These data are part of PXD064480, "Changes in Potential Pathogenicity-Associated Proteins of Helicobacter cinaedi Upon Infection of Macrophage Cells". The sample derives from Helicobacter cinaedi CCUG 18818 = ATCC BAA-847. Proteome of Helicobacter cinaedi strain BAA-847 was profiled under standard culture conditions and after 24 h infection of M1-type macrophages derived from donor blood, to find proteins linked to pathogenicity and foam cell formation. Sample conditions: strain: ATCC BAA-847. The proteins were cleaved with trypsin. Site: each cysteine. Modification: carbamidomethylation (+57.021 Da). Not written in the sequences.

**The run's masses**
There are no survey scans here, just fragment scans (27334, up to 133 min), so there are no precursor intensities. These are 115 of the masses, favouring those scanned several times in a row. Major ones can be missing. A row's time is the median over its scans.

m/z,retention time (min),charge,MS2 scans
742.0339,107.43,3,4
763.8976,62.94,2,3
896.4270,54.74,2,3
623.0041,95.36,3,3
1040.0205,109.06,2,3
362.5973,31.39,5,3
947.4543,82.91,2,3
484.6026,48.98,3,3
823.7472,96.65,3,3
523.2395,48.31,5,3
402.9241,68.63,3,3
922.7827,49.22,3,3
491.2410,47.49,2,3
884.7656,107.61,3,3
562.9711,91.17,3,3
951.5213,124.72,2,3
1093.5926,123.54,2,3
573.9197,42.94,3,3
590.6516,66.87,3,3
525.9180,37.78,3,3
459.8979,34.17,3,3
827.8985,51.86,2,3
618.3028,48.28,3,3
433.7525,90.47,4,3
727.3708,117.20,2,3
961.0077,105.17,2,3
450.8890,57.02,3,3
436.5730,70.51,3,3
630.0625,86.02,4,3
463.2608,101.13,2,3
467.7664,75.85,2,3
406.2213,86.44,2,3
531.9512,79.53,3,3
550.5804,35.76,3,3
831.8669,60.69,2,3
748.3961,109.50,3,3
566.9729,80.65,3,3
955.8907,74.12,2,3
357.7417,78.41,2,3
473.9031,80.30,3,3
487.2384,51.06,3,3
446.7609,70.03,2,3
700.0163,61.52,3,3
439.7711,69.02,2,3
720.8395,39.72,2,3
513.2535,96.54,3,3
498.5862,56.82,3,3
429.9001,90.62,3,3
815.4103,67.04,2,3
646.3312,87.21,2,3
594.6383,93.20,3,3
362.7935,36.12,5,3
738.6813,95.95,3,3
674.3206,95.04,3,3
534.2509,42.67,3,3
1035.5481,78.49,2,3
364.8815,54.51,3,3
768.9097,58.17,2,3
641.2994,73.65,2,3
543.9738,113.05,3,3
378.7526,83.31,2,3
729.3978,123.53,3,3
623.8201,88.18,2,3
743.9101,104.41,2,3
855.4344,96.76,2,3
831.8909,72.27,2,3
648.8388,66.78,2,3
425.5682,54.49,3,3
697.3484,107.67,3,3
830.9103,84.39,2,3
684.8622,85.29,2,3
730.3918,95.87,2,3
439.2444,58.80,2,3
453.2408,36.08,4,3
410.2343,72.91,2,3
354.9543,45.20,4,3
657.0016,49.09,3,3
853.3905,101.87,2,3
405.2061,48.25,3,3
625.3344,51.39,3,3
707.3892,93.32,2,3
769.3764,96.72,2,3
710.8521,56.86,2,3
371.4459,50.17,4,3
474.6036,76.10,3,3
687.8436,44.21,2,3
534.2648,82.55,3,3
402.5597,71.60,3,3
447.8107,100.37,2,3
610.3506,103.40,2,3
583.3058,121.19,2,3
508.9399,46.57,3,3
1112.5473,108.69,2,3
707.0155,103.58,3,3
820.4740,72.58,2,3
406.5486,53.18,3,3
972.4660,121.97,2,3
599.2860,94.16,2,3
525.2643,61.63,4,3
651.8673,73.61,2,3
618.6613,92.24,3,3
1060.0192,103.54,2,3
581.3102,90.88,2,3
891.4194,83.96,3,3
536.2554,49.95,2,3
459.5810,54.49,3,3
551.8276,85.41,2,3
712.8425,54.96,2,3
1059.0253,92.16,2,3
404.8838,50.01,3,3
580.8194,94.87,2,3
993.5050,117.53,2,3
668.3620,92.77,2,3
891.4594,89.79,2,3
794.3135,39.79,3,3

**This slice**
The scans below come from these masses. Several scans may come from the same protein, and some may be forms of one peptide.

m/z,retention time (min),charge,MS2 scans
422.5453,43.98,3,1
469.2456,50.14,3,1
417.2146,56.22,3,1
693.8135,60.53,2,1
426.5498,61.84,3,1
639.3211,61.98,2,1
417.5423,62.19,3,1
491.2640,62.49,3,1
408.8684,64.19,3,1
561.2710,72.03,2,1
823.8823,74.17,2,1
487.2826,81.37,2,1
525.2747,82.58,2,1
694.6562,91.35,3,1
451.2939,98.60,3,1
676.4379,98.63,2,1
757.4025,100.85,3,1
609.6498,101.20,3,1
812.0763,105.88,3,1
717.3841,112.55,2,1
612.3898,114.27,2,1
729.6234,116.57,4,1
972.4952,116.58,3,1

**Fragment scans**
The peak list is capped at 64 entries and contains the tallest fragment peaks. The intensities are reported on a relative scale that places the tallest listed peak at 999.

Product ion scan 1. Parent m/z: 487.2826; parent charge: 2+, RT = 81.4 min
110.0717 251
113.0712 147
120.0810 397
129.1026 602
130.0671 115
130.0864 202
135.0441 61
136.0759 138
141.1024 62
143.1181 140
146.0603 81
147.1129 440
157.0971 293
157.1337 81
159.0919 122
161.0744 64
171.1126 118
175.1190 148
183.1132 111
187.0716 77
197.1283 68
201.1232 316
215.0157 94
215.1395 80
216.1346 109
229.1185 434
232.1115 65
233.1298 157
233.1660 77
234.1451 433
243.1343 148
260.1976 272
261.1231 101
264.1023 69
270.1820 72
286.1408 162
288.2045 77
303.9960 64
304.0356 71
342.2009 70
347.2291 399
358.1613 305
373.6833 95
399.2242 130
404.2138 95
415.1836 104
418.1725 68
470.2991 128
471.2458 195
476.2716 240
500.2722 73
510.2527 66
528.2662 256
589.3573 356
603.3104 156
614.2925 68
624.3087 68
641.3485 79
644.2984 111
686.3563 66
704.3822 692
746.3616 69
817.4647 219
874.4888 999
Matched peaks:
- a(2), 129.1026
- y(1)-NH3, 130.0864
- int(GL-CO), 143.1181
- y(1), 147.1129
- b(2), 157.0971
- int(GL), 171.1126
- int(IS-H2O), 183.1132
- int(IS), 201.1232
- int(LE-CO), 215.1395
- y(2)-H2O, 216.1346
- int(LD), 229.1185
- y(2), 234.1451
- int(LE), 243.1343
- b(3), 270.1820
- int(GLD), 286.1408
- int(LDL), 342.2009
- y(3), 347.2291
- int(DLE), 358.1613
- int(GLDL), 399.2242
- int(LDLE), 471.2458
- y(4), 476.2716
- y(5), 589.3573
- y(6), 704.3822
- y(7), 817.4647
- y(8), 874.4888
Leading candidate: VGLDLEISK
Certainty: 99%
From: Flagellar hook protein (flgE, A0AAI8MPC9)

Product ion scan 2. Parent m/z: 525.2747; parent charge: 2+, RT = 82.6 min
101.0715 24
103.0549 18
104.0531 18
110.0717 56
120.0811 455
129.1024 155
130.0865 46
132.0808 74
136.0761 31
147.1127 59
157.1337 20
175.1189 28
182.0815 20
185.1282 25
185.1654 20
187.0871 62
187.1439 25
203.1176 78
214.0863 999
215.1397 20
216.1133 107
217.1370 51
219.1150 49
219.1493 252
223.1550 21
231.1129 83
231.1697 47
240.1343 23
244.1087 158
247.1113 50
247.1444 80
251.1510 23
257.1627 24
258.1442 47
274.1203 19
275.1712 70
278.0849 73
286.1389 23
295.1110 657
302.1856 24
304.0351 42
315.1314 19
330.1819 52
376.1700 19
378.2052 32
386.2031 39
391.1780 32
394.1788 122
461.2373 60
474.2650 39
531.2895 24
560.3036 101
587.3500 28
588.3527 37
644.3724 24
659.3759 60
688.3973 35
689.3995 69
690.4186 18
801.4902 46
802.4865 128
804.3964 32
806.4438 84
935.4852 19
Matched peaks:
- Q immonium, 101.0715
- F immonium, 120.0811
- y(1)-H2O, 129.1024
- y(1)-NH3, 130.0865
- y(1), 147.1127
- a(2), 216.1133
- b(2), 244.1087
- y(2)-H2O, 257.1627
- y(2)-NH3, 258.1442
- y(2), 275.1712
- int(VGE), 286.1389
- int(GEQ), 315.1314
- y(3)-H2O, 386.2031
- b(3), 391.1780
- y(4), 461.2373
- y(5), 560.3036
- y(6), 659.3759
- y(7), 806.4438
Leading candidate: GWFVVGEQK
Certainty: 99%
From: Flagellar hook protein (flgE, A0AAI8MPC9)
Probably co-isolated: FVLTLAQGAK, 2+, precursor 524.31. Ions: b(2) 247.1444, y(5) 474.2650, y(6) 587.3500, y(7) 688.3973, y(8) 801.4902

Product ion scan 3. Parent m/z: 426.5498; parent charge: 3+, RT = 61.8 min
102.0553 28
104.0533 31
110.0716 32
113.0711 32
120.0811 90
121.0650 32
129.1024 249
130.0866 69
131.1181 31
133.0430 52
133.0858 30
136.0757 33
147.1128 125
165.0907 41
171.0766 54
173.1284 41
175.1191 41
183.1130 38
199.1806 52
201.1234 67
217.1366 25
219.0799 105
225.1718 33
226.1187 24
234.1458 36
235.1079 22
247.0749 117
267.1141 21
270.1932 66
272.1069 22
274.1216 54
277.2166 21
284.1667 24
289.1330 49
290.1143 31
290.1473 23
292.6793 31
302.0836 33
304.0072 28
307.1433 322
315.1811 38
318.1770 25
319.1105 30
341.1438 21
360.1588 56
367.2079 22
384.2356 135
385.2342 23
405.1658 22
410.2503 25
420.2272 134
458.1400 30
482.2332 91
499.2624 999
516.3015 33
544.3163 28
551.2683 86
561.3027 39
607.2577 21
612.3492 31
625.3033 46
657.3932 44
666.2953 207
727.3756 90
Matched peaks:
- M immonium, 104.0533
- y(1)-H2O, 129.1024
- y(1)-NH3, 130.0866
- C(cam) immonium, 133.0430
- y(1), 147.1128
- int(DM-CO), 219.0799
- int(DM), 247.0749
- b(2), 270.1932
- int(LC), 274.1216
- y(2)-H2O, 289.1330
- y(2)-NH3, 290.1143
- y(2), 307.1433
- int(IDM), 360.1588
- b(3)-NH3, 367.2079
- b(3), 384.2356
- int(MLC), 405.1658
- y(3), 420.2272
- b(4)-NH3, 482.2332
- b(4), 499.2624
- y(4), 551.2683
- b(5), 612.3492
- y(5), 666.2953
- b(6), 727.3756
Leading candidate: RLNDIDMLCK
Certainty: 99%
From: Phosphoribosylaminoimidazole-succinocarboxamide synthase (purC, A0ABN0BBS4)

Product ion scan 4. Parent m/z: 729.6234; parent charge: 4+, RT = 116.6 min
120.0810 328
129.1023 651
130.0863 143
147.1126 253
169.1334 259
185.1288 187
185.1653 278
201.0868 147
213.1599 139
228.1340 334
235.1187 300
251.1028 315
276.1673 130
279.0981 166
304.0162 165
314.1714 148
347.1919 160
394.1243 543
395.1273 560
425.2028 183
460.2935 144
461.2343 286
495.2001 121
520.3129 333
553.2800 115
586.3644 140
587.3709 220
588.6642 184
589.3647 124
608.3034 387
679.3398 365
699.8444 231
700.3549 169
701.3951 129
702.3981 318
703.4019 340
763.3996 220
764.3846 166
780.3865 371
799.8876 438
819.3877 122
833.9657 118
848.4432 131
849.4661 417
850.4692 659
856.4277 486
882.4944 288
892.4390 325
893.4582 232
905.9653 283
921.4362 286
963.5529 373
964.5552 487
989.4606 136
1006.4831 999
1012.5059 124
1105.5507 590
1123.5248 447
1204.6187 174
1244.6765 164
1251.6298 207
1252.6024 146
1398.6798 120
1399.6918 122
Matched peaks:
- F immonium, 120.0810
- y(1)-H2O, 129.1023
- y(1)-NH3, 130.0863
- y(1), 147.1126
- int(IA), 185.1288
- int(VI-CO), 185.1653
- int(AE), 201.0868
- int(VI), 213.1599
- int(IAE), 314.1714
- y(3), 347.1919
- b(4), 460.2935
- y(4), 461.2343
- b(10)++, 553.2800
- y(5), 608.3034
- y(6), 679.3398
- y(12)++, 699.8444
- b(7), 763.3996
- y(7), 780.3865
- y(14)++, 799.8876
- y(15)++, 856.4277
- b(8), 892.4390
- y(16)++, 905.9653
- b(9)-NH3, 989.4606
- b(9), 1006.4831
- b(10), 1105.5507
- y(10), 1123.5248
- b(11), 1204.6187
- y(11), 1251.6298
- y(12), 1398.6798
- y(12) isotope, 1399.6918
Leading candidate: KLFATSDENVVIAEFKDDLTAFNAEK
Certainty: 99%
From: Phosphoribosylaminoimidazole-succinocarboxamide synthase (purC, A0ABN0BBS4)

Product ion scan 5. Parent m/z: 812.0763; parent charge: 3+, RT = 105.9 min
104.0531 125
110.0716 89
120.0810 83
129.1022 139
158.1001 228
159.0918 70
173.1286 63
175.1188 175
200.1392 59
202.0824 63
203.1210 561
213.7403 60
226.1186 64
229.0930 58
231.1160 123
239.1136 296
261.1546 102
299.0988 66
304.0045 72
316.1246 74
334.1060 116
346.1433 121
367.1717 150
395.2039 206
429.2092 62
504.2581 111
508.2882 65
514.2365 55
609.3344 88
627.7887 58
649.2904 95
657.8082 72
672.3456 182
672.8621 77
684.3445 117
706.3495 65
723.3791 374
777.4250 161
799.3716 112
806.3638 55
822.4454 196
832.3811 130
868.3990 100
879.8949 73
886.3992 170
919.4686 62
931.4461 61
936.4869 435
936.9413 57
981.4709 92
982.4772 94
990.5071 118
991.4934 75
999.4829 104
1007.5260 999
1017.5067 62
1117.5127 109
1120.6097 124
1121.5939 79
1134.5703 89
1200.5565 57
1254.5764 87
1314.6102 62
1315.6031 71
Matched peaks:
- H immonium, 110.0716
- F immonium, 120.0810
- y(1), 175.1188
- int(SN), 202.0824
- int(NN), 229.0930
- b(2), 239.1136
- int(SNN), 316.1246
- b(3), 367.1717
- y(3), 395.2039
- int(ISNN), 429.2092
- y(4), 508.2882
- b(4), 514.2365
- y(5), 609.3344
- b(12)-NH3++, 649.2904
- b(12)++, 657.8082
- b(6), 684.3445
- y(6)-NH3, 706.3495
- y(6), 723.3791
- b(7), 799.3716
- y(7), 822.4454
- b(8)-H2O, 868.3990
- b(8), 886.3992
- y(8)-NH3, 919.4686
- y(8), 936.4869
- b(9)-H2O, 981.4709
- b(9)-H2O isotope, 982.4772
- y(9)-NH3, 990.5071
- b(9), 999.4829
- y(9), 1007.5260
- y(10), 1120.6097
- b(11), 1200.5565
- b(12), 1314.6102
- b(12) isotope, 1315.6031
Leading candidate: THQFGLDSISNNIANVNTIGYR
Certainty: 99%
From: Flagellar hook protein (flgE, A0AAI8MPC9)

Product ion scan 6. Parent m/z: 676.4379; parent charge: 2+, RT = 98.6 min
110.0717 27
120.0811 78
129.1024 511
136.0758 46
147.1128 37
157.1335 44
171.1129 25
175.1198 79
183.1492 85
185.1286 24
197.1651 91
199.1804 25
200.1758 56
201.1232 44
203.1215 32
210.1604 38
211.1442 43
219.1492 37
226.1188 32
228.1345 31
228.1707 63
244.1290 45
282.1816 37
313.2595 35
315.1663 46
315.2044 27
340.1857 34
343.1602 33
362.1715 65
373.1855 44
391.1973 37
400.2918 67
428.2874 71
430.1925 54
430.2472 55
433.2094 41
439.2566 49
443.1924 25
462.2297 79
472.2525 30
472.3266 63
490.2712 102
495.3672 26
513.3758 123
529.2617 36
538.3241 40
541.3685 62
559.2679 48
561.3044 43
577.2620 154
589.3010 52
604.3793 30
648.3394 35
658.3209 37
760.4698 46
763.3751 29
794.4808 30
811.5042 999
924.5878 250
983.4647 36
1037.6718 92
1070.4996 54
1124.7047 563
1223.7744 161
Matched peaks:
- y(1), 175.1198
- a(2), 200.1758
- int(SI), 201.1232
- b(2)-H2O, 210.1604
- b(2)-NH3, 211.1442
- b(2), 228.1707
- b(3), 315.2044
- int(PIE), 340.1857
- a(4), 400.2918
- b(4), 428.2874
- int(PIEV), 439.2566
- y(4), 472.3266
- a(5), 513.3758
- int(PIEVV), 538.3241
- b(5), 541.3685
- y(7)-NH3, 794.4808
- y(7), 811.5042
- y(8), 924.5878
- y(9), 1037.6718
- y(10), 1124.7047
- y(11), 1223.7744
Leading candidate: KVSIIPIEVVVR
Certainty: 99%
From: Phosphoribosylaminoimidazole-succinocarboxamide synthase (purC, A0ABN0BBS4)

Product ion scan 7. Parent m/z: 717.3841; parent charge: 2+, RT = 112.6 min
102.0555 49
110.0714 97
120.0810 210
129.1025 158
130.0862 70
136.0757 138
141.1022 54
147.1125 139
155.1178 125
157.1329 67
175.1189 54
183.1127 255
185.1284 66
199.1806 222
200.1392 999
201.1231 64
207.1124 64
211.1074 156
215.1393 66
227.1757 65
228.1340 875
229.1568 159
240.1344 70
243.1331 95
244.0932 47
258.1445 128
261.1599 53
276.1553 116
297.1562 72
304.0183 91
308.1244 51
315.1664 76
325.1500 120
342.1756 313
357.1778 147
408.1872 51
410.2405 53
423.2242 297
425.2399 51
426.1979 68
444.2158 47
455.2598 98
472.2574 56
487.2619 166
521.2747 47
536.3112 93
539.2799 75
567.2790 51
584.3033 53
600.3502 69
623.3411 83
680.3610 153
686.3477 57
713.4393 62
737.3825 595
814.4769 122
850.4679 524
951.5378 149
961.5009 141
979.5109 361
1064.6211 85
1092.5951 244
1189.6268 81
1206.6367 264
Matched peaks:
- E immonium, 102.0555
- F immonium, 120.0810
- y(1)-H2O, 129.1025
- y(1)-NH3, 130.0862
- y(1), 147.1125
- int(SL-H2O), 183.1127
- a(2), 200.1392
- int(SL), 201.1231
- b(2)-NH3, 211.1074
- int(LE-CO), 215.1393
- b(2), 228.1340
- int(LE), 243.1331
- y(2)-H2O, 258.1445
- int(LF), 261.1599
- y(2), 276.1553
- int(LGGS), 315.1664
- b(3)-NH3, 325.1500
- b(3), 342.1756
- int(NLE), 357.1778
- y(3), 423.2242
- b(4), 455.2598
- y(4), 536.3112
- b(5)-NH3, 567.2790
- b(5), 584.3033
- y(5), 623.3411
- y(6), 680.3610
- y(7), 737.3825
- y(8), 850.4679
- y(9)-H2O, 961.5009
- y(9), 979.5109
- y(10), 1092.5951
- y(11), 1206.6367
Leading candidate: NLNLELGGSLFEK
Certainty: 99%
From: Flagellar hook protein (flgE, A0AAI8MPC9)
Probably co-isolated: LLDNEDAQSVIHTLLPQSR, 3+, precursor 717.05. Ions: y(1) 175.1189, b(2) 227.1757, y(4) 487.2619, y(5) 600.3502, y(7) 814.4769, y(8) 951.5378, y(9) 1064.6211

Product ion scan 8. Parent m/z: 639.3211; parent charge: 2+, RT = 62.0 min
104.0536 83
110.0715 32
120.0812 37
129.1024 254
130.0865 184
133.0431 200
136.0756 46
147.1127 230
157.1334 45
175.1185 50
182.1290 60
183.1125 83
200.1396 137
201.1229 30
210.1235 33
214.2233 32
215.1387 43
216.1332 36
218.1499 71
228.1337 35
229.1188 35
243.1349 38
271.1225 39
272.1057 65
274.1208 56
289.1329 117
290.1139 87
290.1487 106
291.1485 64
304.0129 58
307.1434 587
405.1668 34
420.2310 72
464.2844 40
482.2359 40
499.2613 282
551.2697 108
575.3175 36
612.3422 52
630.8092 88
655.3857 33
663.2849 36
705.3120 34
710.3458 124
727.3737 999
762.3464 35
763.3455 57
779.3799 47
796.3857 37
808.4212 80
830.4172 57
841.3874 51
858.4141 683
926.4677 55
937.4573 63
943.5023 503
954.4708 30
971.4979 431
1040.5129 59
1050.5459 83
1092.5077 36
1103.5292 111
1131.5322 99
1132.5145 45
Same neutral mass as scan 3, at another charge and at about the same time. Recurring here: scan 3's b(4), b(5), b(6), y(1), y(2), y(3) and y(4).
Matched peaks:
- M immonium, 104.0536
- y(1)-H2O, 129.1024
- y(1)-NH3, 130.0865
- C(cam) immonium, 133.0431
- y(1), 147.1127
- int(DI-CO), 201.1229
- int(DI), 229.1188
- int(LC), 274.1208
- y(2)-H2O, 289.1329
- y(2)-NH3, 290.1139
- y(2), 307.1434
- y(3), 420.2310
- b(4)-NH3, 482.2359
- b(4), 499.2613
- y(4), 551.2697
- b(5), 612.3422
- parent-NH3++, 630.8092
- b(6)-NH3, 710.3458
- b(6), 727.3737
- y(6)-NH3, 762.3464
- y(6), 779.3799
- a(7), 830.4172
- b(7)-NH3, 841.3874
- b(7), 858.4141
- a(8), 943.5023
- b(8)-NH3, 954.4708
- b(8), 971.4979
- y(9)-H2O, 1103.5292
- b(9), 1131.5322
Leading candidate: RLNDIDMLCK
Certainty: 99%
From: Phosphoribosylaminoimidazole-succinocarboxamide synthase (purC, A0ABN0BBS4)
Probably co-isolated: QVLESQEFVAK, 2+, precursor 639.34. Ions: y(2) 218.1499, b(2) 228.1337, y(4) 464.2844, y(7) 808.4212, y(8) 937.4573, y(9) 1050.5459

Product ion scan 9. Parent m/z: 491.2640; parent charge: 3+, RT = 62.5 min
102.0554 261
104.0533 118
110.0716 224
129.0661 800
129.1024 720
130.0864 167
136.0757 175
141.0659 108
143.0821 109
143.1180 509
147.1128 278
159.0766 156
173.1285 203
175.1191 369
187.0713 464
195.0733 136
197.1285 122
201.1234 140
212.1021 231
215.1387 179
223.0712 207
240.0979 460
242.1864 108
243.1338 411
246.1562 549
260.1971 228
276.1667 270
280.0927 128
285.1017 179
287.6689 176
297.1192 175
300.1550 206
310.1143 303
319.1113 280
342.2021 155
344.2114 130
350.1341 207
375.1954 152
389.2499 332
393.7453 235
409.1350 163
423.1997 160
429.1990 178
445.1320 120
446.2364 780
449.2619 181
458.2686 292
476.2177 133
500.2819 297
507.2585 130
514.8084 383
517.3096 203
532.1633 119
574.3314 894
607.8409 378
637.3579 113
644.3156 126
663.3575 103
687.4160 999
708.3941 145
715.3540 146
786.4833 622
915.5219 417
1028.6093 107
Matched peaks:
- a(1), 102.0554
- int(GE-CO), 159.0766
- y(1), 175.1191
- int(GE), 187.0713
- int(EL-CO), 215.1387
- b(2)-H2O, 240.0979
- int(LK), 242.1864
- int(EL), 243.1338
- y(2), 246.1562
- y(5)++, 287.6689
- b(3)-H2O, 297.1192
- int(GEL), 300.1550
- int(LEV), 342.2021
- y(6)++, 344.2114
- y(3), 375.1954
- y(7)++, 393.7453
- int(GELE), 429.1990
- y(4), 446.2364
- y(8)-H2O++, 449.2619
- y(8)++, 458.2686
- y(9)++, 514.8084
- y(5), 574.3314
- y(11)++, 607.8409
- y(12)-NH3++, 663.3575
- y(6), 687.4160
- y(7), 786.4833
- y(8), 915.5219
- y(9), 1028.6093
Leading candidate: EQGELEVLKAEAR
Certainty: 99%
From: Phosphoribosylaminoimidazole-succinocarboxamide synthase (purC, A0ABN0BBS4)

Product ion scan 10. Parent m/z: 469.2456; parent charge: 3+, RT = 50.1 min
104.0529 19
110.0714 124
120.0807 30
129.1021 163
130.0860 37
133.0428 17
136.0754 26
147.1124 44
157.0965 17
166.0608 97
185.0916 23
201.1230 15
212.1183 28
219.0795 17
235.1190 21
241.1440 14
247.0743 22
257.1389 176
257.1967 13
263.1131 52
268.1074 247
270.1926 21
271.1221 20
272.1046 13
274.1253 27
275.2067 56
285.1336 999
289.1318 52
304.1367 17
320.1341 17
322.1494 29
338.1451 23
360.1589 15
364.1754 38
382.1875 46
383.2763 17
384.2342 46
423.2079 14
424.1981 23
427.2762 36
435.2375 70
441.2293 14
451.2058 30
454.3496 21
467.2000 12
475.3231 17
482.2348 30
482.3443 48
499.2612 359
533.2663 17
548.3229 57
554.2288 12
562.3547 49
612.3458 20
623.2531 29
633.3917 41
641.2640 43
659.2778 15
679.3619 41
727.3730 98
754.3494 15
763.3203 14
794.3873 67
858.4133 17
Against scan 8, the neutral mass is about 128.09 Da heavier. The peaks in common include scan 8's b(4), b(5), b(6), b(7) and y(1). Moved by the same mass: that scan's y(2) to 435.2375 (y(3) here), y(3) to 548.3229 (y(4) here), y(4) to 679.3619 (y(5) here).
Matched peaks:
- M immonium, 104.0529
- y(1)-H2O, 129.1021
- y(1)-NH3, 130.0860
- C(cam) immonium, 133.0428
- y(1), 147.1124
- y(2)-H2O, 257.1967
- b(2), 270.1926
- y(2), 275.2067
- int(IDM), 360.1589
- b(3), 384.2342
- y(3), 435.2375
- b(4)-NH3, 482.2348
- b(4), 499.2612
- y(4), 548.3229
- b(5), 612.3458
- y(5), 679.3619
- b(6), 727.3730
- y(6), 794.3873
- b(7), 858.4133
Leading candidate: RLNDIDMLCKK
Certainty: 90%
From: Phosphoribosylaminoimidazole-succinocarboxamide synthase (purC, A0ABN0BBS4)
Probably co-isolated: EAHFSSLASSLKK, 3+, precursor 468.92. Ions: b(3) 338.1451, y(4) 475.3231, y(5) 562.3547, y(6) 633.3917, b(6) 659.2778

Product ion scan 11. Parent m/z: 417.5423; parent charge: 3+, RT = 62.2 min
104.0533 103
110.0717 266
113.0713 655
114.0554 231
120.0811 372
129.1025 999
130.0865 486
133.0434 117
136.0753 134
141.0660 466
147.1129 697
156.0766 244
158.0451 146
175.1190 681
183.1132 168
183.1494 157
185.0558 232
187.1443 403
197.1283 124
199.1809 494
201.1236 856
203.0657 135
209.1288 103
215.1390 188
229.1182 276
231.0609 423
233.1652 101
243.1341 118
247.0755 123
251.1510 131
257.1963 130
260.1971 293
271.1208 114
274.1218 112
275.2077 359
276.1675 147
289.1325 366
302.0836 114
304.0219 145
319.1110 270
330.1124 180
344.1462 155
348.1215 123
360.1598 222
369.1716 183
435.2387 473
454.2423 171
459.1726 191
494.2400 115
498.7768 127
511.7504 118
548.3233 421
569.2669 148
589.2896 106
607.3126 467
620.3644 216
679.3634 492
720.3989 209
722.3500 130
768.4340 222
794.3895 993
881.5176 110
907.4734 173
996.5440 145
Relative to scan 10, this peptide measures about 155.11 Da lighter. The peaks in common include scan 10's y(1), y(2), y(3), y(4), y(5) and y(6). Moved by the same mass: scan 10's b(3) to 229.1182 (b(2) here), b(4) to 344.1462 (b(3) here).
Matched peaks:
- M immonium, 104.0533
- y(1)-H2O, 129.1025
- y(1)-NH3, 130.0865
- C(cam) immonium, 133.0434
- y(1), 147.1129
- a(2), 201.1236
- b(2), 229.1182
- y(2)-H2O, 257.1963
- y(2), 275.2077
- b(3), 344.1462
- int(IDM), 360.1598
- y(3), 435.2387
- y(7)++, 454.2423
- int(N(+0.98)DID), 459.1726
- y(8)++, 511.7504
- y(4), 548.3233
- y(9)++, 569.2669
- y(5), 679.3634
- y(6), 794.3895
- y(7), 907.4734
Leading candidate: LN(+0.98)DIDMLCKK
Certainty: 99%
From: Phosphoribosylaminoimidazole-succinocarboxamide synthase (purC, A0ABN0BBS4)

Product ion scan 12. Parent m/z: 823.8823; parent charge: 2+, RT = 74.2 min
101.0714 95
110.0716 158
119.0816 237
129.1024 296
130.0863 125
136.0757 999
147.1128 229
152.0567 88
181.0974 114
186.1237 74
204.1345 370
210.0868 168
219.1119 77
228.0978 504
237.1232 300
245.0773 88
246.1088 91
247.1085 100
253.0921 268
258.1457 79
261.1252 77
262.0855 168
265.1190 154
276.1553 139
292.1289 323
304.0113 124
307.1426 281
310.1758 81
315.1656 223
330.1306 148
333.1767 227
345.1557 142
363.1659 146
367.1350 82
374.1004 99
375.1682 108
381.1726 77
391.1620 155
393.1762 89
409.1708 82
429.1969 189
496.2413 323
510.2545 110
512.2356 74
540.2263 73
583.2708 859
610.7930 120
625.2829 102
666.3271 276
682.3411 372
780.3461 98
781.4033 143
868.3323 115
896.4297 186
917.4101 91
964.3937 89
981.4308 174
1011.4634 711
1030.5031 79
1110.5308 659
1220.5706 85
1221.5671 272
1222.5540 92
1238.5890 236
Matched peaks:
- Q immonium, 101.0714
- y(1)-H2O, 129.1024
- y(1)-NH3, 130.0863
- Y immonium, 136.0757
- y(1), 147.1128
- y(2)-H2O, 186.1237
- y(2), 204.1345
- b(3)-H2O, 228.0978
- int(TY-CO), 237.1232
- b(3), 246.1088
- int(TY-H2O), 247.1085
- int(TY), 265.1190
- int(YQ), 292.1289
- y(3)-H2O, 315.1656
- int(VDD), 330.1306
- y(3), 333.1767
- int(TYQ-H2O), 375.1682
- b(4)-H2O, 391.1620
- int(TYQ), 393.1762
- b(4), 409.1708
- int(VDDV), 429.1969
- y(4), 496.2413
- y(5), 583.2708
- y(11)-H2O++, 610.7930
- y(6), 682.3411
- y(7), 781.4033
- y(8), 896.4297
- y(9), 1011.4634
- y(10), 1110.5308
- y(11)-H2O, 1220.5706
- y(11)-NH3, 1221.5671
- y(11), 1238.5890
Leading candidate: GSTYQVDDVVSYEGK
Certainty: 99%
From: Flagellar hook protein (flgE, A0AAI8MPC9)

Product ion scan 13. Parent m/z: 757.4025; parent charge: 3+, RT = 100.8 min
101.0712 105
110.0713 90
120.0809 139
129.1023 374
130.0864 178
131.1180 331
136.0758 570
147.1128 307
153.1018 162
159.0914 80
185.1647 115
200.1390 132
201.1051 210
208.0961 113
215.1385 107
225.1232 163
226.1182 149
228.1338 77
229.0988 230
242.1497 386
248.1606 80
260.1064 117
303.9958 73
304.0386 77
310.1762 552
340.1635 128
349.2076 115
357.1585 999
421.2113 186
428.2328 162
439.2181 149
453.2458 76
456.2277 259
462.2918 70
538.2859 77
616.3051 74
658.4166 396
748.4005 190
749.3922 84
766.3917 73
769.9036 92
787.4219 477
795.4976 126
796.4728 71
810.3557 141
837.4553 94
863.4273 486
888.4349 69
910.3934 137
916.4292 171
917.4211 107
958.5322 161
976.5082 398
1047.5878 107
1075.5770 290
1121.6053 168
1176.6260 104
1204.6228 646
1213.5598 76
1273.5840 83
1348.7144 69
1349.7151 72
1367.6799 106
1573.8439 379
Matched peaks:
- Q immonium, 101.0712
- H immonium, 110.0713
- y(1)-H2O, 129.1023
- y(1)-NH3, 130.0864
- Y immonium, 136.0758
- y(1), 147.1128
- b(2)-NH3, 225.1232
- b(2), 242.1497
- y(2), 248.1606
- int(PQN), 340.1635
- y(3), 349.2076
- int(QPM), 357.1585
- int(QVPQ), 453.2458
- int(PMQV), 456.2277
- y(4), 462.2918
- int(PQNLY), 616.3051
- y(6), 658.4166
- y(13)++, 787.4219
- y(8), 958.5322
- y(9), 1121.6053
- y(11), 1348.7144
- y(11) isotope, 1349.7151
- y(13), 1573.8439
Leading candidate: LQPMQVPQNLYYHPVLTTK
Certainty: 99%
From: Flagellar hook protein (flgE, A0AAI8MPC9)

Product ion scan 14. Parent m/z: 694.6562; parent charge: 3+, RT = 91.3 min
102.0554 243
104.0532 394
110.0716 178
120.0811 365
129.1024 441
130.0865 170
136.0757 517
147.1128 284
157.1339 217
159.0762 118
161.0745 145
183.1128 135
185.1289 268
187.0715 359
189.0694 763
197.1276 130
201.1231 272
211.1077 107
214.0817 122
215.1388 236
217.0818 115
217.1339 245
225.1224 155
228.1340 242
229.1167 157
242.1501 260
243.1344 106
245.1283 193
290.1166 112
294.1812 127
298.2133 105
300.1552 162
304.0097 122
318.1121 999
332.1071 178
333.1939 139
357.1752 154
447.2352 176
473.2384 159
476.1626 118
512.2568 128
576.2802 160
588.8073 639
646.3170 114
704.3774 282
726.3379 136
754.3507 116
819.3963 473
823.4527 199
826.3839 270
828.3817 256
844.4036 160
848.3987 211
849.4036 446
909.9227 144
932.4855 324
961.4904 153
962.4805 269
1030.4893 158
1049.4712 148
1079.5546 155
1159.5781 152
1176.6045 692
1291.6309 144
Matched peaks:
- E immonium, 102.0554
- M immonium, 104.0532
- F immonium, 120.0811
- y(1)-H2O, 129.1024
- y(1)-NH3, 130.0865
- y(1), 147.1128
- int(GE-CO), 159.0762
- a(2), 161.0745
- int(GE), 187.0715
- b(2), 189.0694
- int(ID-CO), 201.1231
- int(EL-CO), 215.1388
- int(SE), 217.0818
- int(PF-CO), 217.1339
- int(EL-H2O), 225.1224
- int(ID), 229.1167
- int(EL), 243.1344
- int(PF), 245.1283
- a(3), 290.1166
- int(GEL), 300.1552
- b(3), 318.1121
- int(SED), 332.1071
- y(2), 333.1939
- int(GELG), 357.1752
- y(3), 447.2352
- int(DPFI), 473.2384
- y(4), 576.2802
- y(9)++, 588.8073
- y(10)++, 646.3170
- y(5), 704.3774
- y(12)++, 754.3507
- y(6), 819.3963
- y(14)++, 826.3839
- y(7), 932.4855
- y(8), 1079.5546
- y(9)-NH3, 1159.5781
- y(9), 1176.6045
- y(10), 1291.6309
Leading candidate: MGELGSSEDPFIDKENWK
Certainty: 99%
From: Flagellar hook protein (flgE, A0AAI8MPC9)

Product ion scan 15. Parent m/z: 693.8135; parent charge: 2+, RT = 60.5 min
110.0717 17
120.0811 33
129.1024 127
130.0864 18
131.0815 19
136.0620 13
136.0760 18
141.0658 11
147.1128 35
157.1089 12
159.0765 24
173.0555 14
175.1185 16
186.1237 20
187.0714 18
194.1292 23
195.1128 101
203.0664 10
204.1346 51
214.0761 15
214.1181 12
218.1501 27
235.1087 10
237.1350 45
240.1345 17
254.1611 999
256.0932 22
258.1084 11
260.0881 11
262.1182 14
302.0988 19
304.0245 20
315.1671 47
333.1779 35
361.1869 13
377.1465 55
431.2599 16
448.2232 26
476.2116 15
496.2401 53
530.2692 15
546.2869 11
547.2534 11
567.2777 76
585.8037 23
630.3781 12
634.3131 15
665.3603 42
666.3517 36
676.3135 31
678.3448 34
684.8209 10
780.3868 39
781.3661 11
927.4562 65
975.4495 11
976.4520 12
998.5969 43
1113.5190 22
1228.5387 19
Matched peaks:
- F immonium, 120.0811
- y(1)-H2O, 129.1024
- y(1)-NH3, 130.0864
- a(2), 131.0815
- Y immonium, 136.0760
- b(2)-H2O, 141.0658
- y(1), 147.1128
- b(2), 159.0765
- y(2)-H2O, 186.1237
- y(2), 204.1346
- b(3)-H2O, 256.0932
- int(SDG), 260.0881
- int(DGE), 302.0988
- y(3)-H2O, 315.1671
- y(3), 333.1779
- int(FNV), 361.1869
- y(4), 496.2401
- y(5), 567.2777
- y(6), 666.3517
- y(7), 780.3868
- y(8), 927.4562
- y(10), 1113.5190
- y(11), 1228.5387
Leading candidate: ASDGEFNVAYEGK
Certainty: 99%
From: Flagellar hook protein (flgE, A0AAI8MPC9)

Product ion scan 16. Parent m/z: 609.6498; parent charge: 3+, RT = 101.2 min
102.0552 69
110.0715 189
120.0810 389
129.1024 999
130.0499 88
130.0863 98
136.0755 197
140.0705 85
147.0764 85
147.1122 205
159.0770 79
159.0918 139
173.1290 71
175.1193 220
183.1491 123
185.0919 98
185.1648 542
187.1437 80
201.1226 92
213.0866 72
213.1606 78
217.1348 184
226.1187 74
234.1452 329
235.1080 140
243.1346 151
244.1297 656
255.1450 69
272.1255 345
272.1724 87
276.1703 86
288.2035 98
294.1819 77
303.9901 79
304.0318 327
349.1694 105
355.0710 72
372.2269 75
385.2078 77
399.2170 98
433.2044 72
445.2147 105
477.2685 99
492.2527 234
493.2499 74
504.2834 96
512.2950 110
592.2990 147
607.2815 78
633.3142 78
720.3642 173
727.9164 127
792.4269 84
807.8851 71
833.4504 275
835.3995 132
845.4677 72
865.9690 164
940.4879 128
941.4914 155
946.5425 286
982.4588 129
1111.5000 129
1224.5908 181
Matched peaks:
- E immonium, 102.0552
- F immonium, 120.0810
- y(1)-H2O, 129.1024
- y(1)-NH3, 130.0863
- y(1), 147.1122
- W immonium, 159.0918
- a(2), 185.1648
- b(2), 213.1606
- y(2), 234.1452
- y(3), 349.1694
- y(4), 477.2685
- int(DFKL), 504.2834
- y(5), 592.2990
- y(13)++, 807.8851
- y(7), 835.3995
- b(7), 845.4677
- y(8), 982.4588
- y(9), 1111.5000
- y(10), 1224.5908
Leading candidate: LVDFKLEFGWDKDSK
Certainty: 99%
From: Phosphoribosylaminoimidazole-succinocarboxamide synthase (purC, A0ABN0BBS4)

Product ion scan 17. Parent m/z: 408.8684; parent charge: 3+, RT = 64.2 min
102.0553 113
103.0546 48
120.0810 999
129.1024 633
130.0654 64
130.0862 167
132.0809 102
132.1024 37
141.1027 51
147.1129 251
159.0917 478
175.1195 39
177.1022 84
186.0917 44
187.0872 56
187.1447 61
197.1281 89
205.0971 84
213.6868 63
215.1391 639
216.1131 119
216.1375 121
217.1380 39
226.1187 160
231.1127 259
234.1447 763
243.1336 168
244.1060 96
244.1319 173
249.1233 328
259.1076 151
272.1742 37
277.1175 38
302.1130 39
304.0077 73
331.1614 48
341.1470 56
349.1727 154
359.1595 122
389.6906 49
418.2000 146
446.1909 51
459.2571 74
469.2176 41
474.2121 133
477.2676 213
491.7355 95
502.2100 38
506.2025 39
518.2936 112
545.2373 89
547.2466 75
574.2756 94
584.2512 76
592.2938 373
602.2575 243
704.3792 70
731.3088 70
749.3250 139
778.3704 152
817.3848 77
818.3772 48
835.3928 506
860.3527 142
Relative to scan 16, the neutral mass is about 602.34 Da lighter. Recurring here: scan 16's y(1), y(2), y(3), y(4), y(5) and y(7).
Matched peaks:
- E immonium, 102.0553
- F immonium, 120.0810
- y(1)-H2O, 129.1024
- y(1)-NH3, 130.0862
- y(1), 147.1129
- W immonium, 159.0917
- int(FG-CO), 177.1022
- int(FG), 205.0971
- a(2), 215.1391
- int(GW-CO), 216.1131
- y(2)-H2O, 216.1375
- y(2), 234.1447
- b(2), 243.1336
- int(GW), 244.1060
- int(EF-CO), 249.1233
- int(EF-H2O), 259.1076
- int(EF), 277.1175
- int(WD), 302.1130
- y(3)-H2O, 331.1614
- y(3), 349.1727
- y(6)++, 389.6906
- y(7)++, 418.2000
- int(DKDS), 446.1909
- y(4)-H2O, 459.2571
- y(4), 477.2676
- y(8)++, 491.7355
- int(FGWD), 506.2025
- int(WDKD), 545.2373
- y(9)-H2O++, 547.2466
- y(5), 592.2938
- y(6), 778.3704
- y(7)-H2O, 817.3848
- y(7), 835.3928
Leading candidate: LEFGWDKDSK
Certainty: 99%
From: Phosphoribosylaminoimidazole-succinocarboxamide synthase (purC, A0ABN0BBS4)

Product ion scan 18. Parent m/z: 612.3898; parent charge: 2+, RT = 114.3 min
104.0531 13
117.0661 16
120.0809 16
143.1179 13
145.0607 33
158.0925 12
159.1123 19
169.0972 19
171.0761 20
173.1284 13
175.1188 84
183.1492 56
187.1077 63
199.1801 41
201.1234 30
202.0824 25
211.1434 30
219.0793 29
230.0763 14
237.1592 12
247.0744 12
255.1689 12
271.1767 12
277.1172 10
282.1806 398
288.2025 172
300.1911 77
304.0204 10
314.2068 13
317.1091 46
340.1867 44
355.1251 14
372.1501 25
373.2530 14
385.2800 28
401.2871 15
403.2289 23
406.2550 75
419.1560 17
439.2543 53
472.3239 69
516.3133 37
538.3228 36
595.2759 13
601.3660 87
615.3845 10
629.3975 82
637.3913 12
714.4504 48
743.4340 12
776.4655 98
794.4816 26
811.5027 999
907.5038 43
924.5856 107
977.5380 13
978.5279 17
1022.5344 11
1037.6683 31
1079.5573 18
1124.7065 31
Relative to scan 6, the neutral mass is about 128.10 Da lighter. Recurring here: scan 6's y(1), y(4), y(7), y(8), y(9) and y(10). Shifted by that mass: that scan's b(3) to 187.1077 (b(2) here), b(4) to 300.1911 (b(3) here).
Matched peaks:
- y(1)-NH3, 158.0925
- a(2), 159.1123
- b(2)-H2O, 169.0972
- int(SI-CO), 173.1284
- y(1), 175.1188
- int(IP-CO), 183.1492
- b(2), 187.1077
- int(SI), 201.1234
- int(IP), 211.1434
- b(3)-H2O, 282.1806
- b(3), 300.1911
- int(SII), 314.2068
- int(PIE), 340.1867
- y(3), 373.2530
- y(7)++, 406.2550
- int(PIEV), 439.2543
- y(4), 472.3239
- int(PIEVV), 538.3228
- y(5), 601.3660
- int(PIEVVV), 637.3913
- y(6), 714.4504
- y(7)-NH3, 794.4816
- y(7), 811.5027
- y(8), 924.5856
- y(9), 1037.6683
- y(10), 1124.7065
Leading candidate: VSIIPIEVVVR
Certainty: 99%
From: Phosphoribosylaminoimidazole-succinocarboxamide synthase (purC, A0ABN0BBS4)

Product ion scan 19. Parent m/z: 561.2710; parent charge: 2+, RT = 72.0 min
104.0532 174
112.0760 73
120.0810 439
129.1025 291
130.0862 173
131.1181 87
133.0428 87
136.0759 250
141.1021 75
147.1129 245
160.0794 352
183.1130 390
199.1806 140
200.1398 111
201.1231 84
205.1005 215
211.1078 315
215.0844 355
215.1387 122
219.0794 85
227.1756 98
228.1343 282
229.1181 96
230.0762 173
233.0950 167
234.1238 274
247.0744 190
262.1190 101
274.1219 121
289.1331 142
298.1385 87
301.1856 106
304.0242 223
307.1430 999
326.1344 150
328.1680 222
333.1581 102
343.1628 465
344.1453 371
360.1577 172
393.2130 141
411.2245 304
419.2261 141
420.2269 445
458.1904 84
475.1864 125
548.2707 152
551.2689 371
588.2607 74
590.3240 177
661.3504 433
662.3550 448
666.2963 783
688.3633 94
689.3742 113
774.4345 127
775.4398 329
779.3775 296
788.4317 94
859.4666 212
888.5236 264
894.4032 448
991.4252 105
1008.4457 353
Against scan 3, this peptide measures about 156.10 Da lighter. The peaks in common include that scan's y(1), y(2), y(3), y(4) and y(5). Moved by the same mass: scan 3's b(3) to 228.1343 (b(2) here), b(4) to 343.1628 (b(3) here).
Matched peaks:
- M immonium, 104.0532
- y(1)-H2O, 129.1025
- y(1)-NH3, 130.0862
- C(cam) immonium, 133.0428
- y(1), 147.1129
- a(2), 200.1398
- b(2)-NH3, 211.1078
- b(2), 228.1343
- y(2)-H2O, 289.1331
- y(2), 307.1430
- b(3)-NH3, 326.1344
- b(3), 343.1628
- int(DID), 344.1453
- int(IDM), 360.1577
- y(3), 420.2269
- int(NDID), 458.1904
- int(DIDM), 475.1864
- y(4), 551.2689
- y(5), 666.2963
- y(6), 779.3775
- y(7), 894.4032
- y(8)-NH3, 991.4252
- y(8), 1008.4457
Leading candidate: LNDIDMLCK
Certainty: 99%
From: Phosphoribosylaminoimidazole-succinocarboxamide synthase (purC, A0ABN0BBS4)
Probably co-isolated: MTLIIENASK, 2+, precursor 560.31. Ions: b(2) 233.0950, y(4) 419.2261, y(5) 548.2707, y(6) 661.3504, y(7) 774.4345

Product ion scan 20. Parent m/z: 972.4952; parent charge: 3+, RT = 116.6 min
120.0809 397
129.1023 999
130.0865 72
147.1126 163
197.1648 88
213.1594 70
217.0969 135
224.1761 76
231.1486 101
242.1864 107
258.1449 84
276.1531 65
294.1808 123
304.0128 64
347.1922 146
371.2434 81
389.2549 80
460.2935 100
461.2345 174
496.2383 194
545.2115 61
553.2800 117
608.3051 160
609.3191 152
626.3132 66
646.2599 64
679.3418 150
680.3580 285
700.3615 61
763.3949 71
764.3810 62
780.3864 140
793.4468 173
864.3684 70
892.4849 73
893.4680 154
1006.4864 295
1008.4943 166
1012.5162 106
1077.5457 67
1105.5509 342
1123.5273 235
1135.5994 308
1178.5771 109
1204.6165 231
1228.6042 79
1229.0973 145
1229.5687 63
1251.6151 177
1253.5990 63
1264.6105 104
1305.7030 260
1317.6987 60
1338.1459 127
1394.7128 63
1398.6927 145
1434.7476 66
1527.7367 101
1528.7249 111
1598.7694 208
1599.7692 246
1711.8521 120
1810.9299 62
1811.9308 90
The same neutral mass as scan 4, at another charge and at about the same time. Shared peaks include that scan's y(3), y(4), y(5), y(6), y(7), y(10), y(11) and y(12).
Matched peaks:
- F immonium, 120.0809
- y(1)-H2O, 129.1023
- y(1)-NH3, 130.0865
- y(1), 147.1126
- int(VI), 213.1594
- b(2)-H2O, 224.1761
- b(2), 242.1864
- y(2)-H2O, 258.1449
- y(2), 276.1531
- y(3), 347.1922
- b(3)-H2O, 371.2434
- b(3), 389.2549
- b(4), 460.2935
- y(4), 461.2345
- y(9)-NH3++, 496.2383
- b(10)++, 553.2800
- y(5), 608.3051
- y(11)++, 626.3132
- y(6), 679.3418
- b(7), 763.3949
- y(13)++, 764.3810
- y(7), 780.3864
- y(8), 893.4680
- b(9), 1006.4864
- y(9), 1008.4943
- y(18)++, 1012.5162
- b(10), 1105.5509
- y(10), 1123.5273
- b(11), 1204.6165
- y(22)++, 1228.6042
- y(22)++ isotope, 1229.0973
- y(11), 1251.6151
- b(12), 1317.6987
- y(12), 1398.6927
- y(13), 1527.7367
- y(14), 1598.7694
- y(14) isotope, 1599.7692
- y(15), 1711.8521
- y(16), 1810.9299
- y(16) isotope, 1811.9308
Leading candidate: KLFATSDENVVIAEFKDDLTAFNAEK
Certainty: 99%
From: Phosphoribosylaminoimidazole-succinocarboxamide synthase (purC, A0ABN0BBS4)

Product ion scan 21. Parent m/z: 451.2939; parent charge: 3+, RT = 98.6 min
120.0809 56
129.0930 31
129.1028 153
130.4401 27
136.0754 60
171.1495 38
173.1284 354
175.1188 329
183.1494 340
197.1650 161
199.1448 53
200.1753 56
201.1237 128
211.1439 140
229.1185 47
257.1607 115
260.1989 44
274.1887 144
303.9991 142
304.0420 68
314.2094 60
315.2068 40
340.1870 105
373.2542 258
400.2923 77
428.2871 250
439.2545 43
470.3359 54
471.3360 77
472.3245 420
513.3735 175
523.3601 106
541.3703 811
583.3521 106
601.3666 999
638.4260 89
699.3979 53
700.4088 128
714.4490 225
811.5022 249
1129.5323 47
Same neutral mass as scan 6, in a different charge state and at about the same time. Recurring here: scan 6's b(4), b(5), y(1), y(4) and y(7).
Matched peaks:
- int(VV-CO), 171.1495
- int(SI-CO), 173.1284
- y(1), 175.1188
- int(VV), 199.1448
- a(2), 200.1753
- int(SI), 201.1237
- b(2)-NH3, 211.1439
- int(EV), 229.1185
- y(2)-NH3, 257.1607
- y(2), 274.1887
- int(SII), 314.2094
- int(PIE), 340.1870
- y(3), 373.2542
- a(4), 400.2923
- b(4), 428.2871
- int(PIEV), 439.2545
- y(4), 472.3245
- a(5), 513.3735
- b(5)-H2O, 523.3601
- b(5), 541.3703
- y(5)-H2O, 583.3521
- y(5), 601.3666
- b(6), 638.4260
- y(6), 714.4490
- y(7), 811.5022
Leading candidate: KVSIIPIEVVVR
Certainty: 99%
From: Phosphoribosylaminoimidazole-succinocarboxamide synthase (purC, A0ABN0BBS4)

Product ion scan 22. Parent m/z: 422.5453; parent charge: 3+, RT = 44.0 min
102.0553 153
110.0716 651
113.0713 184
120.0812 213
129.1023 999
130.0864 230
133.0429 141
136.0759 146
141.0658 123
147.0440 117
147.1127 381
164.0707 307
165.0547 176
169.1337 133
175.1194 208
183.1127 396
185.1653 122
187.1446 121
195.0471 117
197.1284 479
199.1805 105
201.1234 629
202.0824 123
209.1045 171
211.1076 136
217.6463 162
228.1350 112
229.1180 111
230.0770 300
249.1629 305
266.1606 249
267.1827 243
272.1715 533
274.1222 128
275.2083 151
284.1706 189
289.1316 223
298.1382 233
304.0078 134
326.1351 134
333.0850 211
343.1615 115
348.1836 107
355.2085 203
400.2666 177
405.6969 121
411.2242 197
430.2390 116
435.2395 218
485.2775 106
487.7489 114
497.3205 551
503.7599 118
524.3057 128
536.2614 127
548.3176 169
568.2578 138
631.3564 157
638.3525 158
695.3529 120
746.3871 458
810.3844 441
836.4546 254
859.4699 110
Relative to scan 11, this peptide measures about 15.01 Da heavier. The peaks in common include that scan's y(1), y(2), y(3) and y(4).
Matched peaks:
- y(1)-H2O, 129.1023
- y(1)-NH3, 130.0864
- C(cam) immonium, 133.0429
- y(1), 147.1127
- b(2)-NH3, 211.1076
- b(2), 228.1350
- y(2), 275.2083
- b(3)-NH3, 326.1351
- b(3), 343.1615
- y(5)++, 348.1836
- y(6)++, 405.6969
- y(3), 435.2395
- y(4), 548.3176
- y(9)-NH3++, 568.2578
- y(5)-CH4SO, 631.3564
- y(5), 695.3529
- y(6)-CH4SO, 746.3871
- y(6), 810.3844
- y(7)-CH4SO, 859.4699
Leading candidate: LNDIDM(+15.99)LCKK
Certainty: 99%
From: Phosphoribosylaminoimidazole-succinocarboxamide synthase (purC, A0ABN0BBS4)

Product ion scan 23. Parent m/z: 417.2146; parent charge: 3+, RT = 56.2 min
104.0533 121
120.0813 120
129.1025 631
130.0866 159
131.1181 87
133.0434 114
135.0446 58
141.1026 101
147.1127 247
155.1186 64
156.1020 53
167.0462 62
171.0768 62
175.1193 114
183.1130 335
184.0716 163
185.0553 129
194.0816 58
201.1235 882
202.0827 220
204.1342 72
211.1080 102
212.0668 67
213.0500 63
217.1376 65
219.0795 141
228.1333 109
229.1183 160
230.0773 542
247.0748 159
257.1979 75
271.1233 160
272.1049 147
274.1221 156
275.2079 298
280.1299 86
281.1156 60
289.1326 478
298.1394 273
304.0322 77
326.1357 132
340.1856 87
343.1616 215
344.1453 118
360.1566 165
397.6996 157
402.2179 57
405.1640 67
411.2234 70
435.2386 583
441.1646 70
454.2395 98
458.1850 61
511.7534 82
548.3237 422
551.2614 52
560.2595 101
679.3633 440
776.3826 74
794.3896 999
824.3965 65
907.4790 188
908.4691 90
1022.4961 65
Against scan 11, the neutral mass is about 0.98 Da lighter. The peaks in common include that scan's y(2), y(3), y(4), y(5), y(6), y(7), y(7)++ and y(8)++. Shifted by that mass: that scan's b(2) to 228.1333, b(3) to 343.1616.
Matched peaks:
- M immonium, 104.0533
- y(1)-H2O, 129.1025
- y(1)-NH3, 130.0866
- C(cam) immonium, 133.0434
- y(1), 147.1127
- int(DI-CO), 201.1235
- int(ND-CO), 202.0827
- b(2)-NH3, 211.1080
- int(DM-CO), 219.0795
- b(2), 228.1333
- int(DI), 229.1183
- int(ND), 230.0773
- int(DM), 247.0748
- y(2)-H2O, 257.1979
- int(LC), 274.1221
- y(2), 275.2079
- int(CK), 289.1326
- b(3)-NH3, 326.1357
- y(5)++, 340.1856
- b(3), 343.1616
- int(DID), 344.1453
- int(IDM), 360.1566
- y(6)++, 397.6996
- int(LCK), 402.2179
- int(MLC), 405.1640
- y(3), 435.2386
- y(7)++, 454.2395
- int(NDID), 458.1850
- y(8)++, 511.7534
- y(4), 548.3237
- y(9)-NH3++, 560.2595
- y(5), 679.3633
- y(6)-H2O, 776.3826
- y(6), 794.3896
- y(7), 907.4790
- y(8), 1022.4961
Leading candidate: LNDIDMLCKK
Certainty: 99%
From: Phosphoribosylaminoimidazole-succinocarboxamide synthase (purC, A0ABN0BBS4)

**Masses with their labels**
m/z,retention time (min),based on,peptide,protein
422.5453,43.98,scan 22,LNDIDM(+15.99)LCKK,purC
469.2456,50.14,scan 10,RLNDIDMLCKK,purC
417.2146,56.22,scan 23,LNDIDMLCKK,purC
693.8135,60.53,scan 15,ASDGEFNVAYEGK,flgE
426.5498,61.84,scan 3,RLNDIDMLCK,purC
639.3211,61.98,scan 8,RLNDIDMLCK,purC
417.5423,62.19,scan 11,LN(+0.98)DIDMLCKK,purC
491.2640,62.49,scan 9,EQGELEVLKAEAR,purC
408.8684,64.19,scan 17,LEFGWDKDSK,purC
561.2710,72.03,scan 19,LNDIDMLCK,purC
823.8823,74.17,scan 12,GSTYQVDDVVSYEGK,flgE
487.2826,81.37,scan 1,VGLDLEISK,flgE
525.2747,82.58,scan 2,GWFVVGEQK,flgE
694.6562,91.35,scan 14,MGELGSSEDPFIDKENWK,flgE
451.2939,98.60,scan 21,KVSIIPIEVVVR,purC
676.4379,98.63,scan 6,KVSIIPIEVVVR,purC
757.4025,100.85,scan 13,LQPMQVPQNLYYHPVLTTK,flgE
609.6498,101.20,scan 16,LVDFKLEFGWDKDSK,purC
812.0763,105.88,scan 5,THQFGLDSISNNIANVNTIGYR,flgE
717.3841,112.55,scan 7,NLNLELGGSLFEK,flgE
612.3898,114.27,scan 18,VSIIPIEVVVR,purC
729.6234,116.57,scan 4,KLFATSDENVVIAEFKDDLTAFNAEK,purC
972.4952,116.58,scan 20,KLFATSDENVVIAEFKDDLTAFNAEK,purC

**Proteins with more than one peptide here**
- Scans 1, 2, 5, 7, 12, 13, 14 and 15: 8 peptides of Flagellar hook protein (flgE, A0AAI8MPC9). These scans cover residues 14-35, 82-103, 175-193, 289-297, 318-330, 370-387 and 449-463 of its 745 residues.
- Scans 3, 4, 6, 8, 9, 10, 11, 16, 17, 18, 19, 20, 21, 22 and 23: 10 peptides of Phosphoribosylaminoimidazole-succinocarboxamide synthase (purC, A0ABN0BBS4). These scans cover residues 14-39, 73-94, 145-157 and 174-188 of its 237 residues.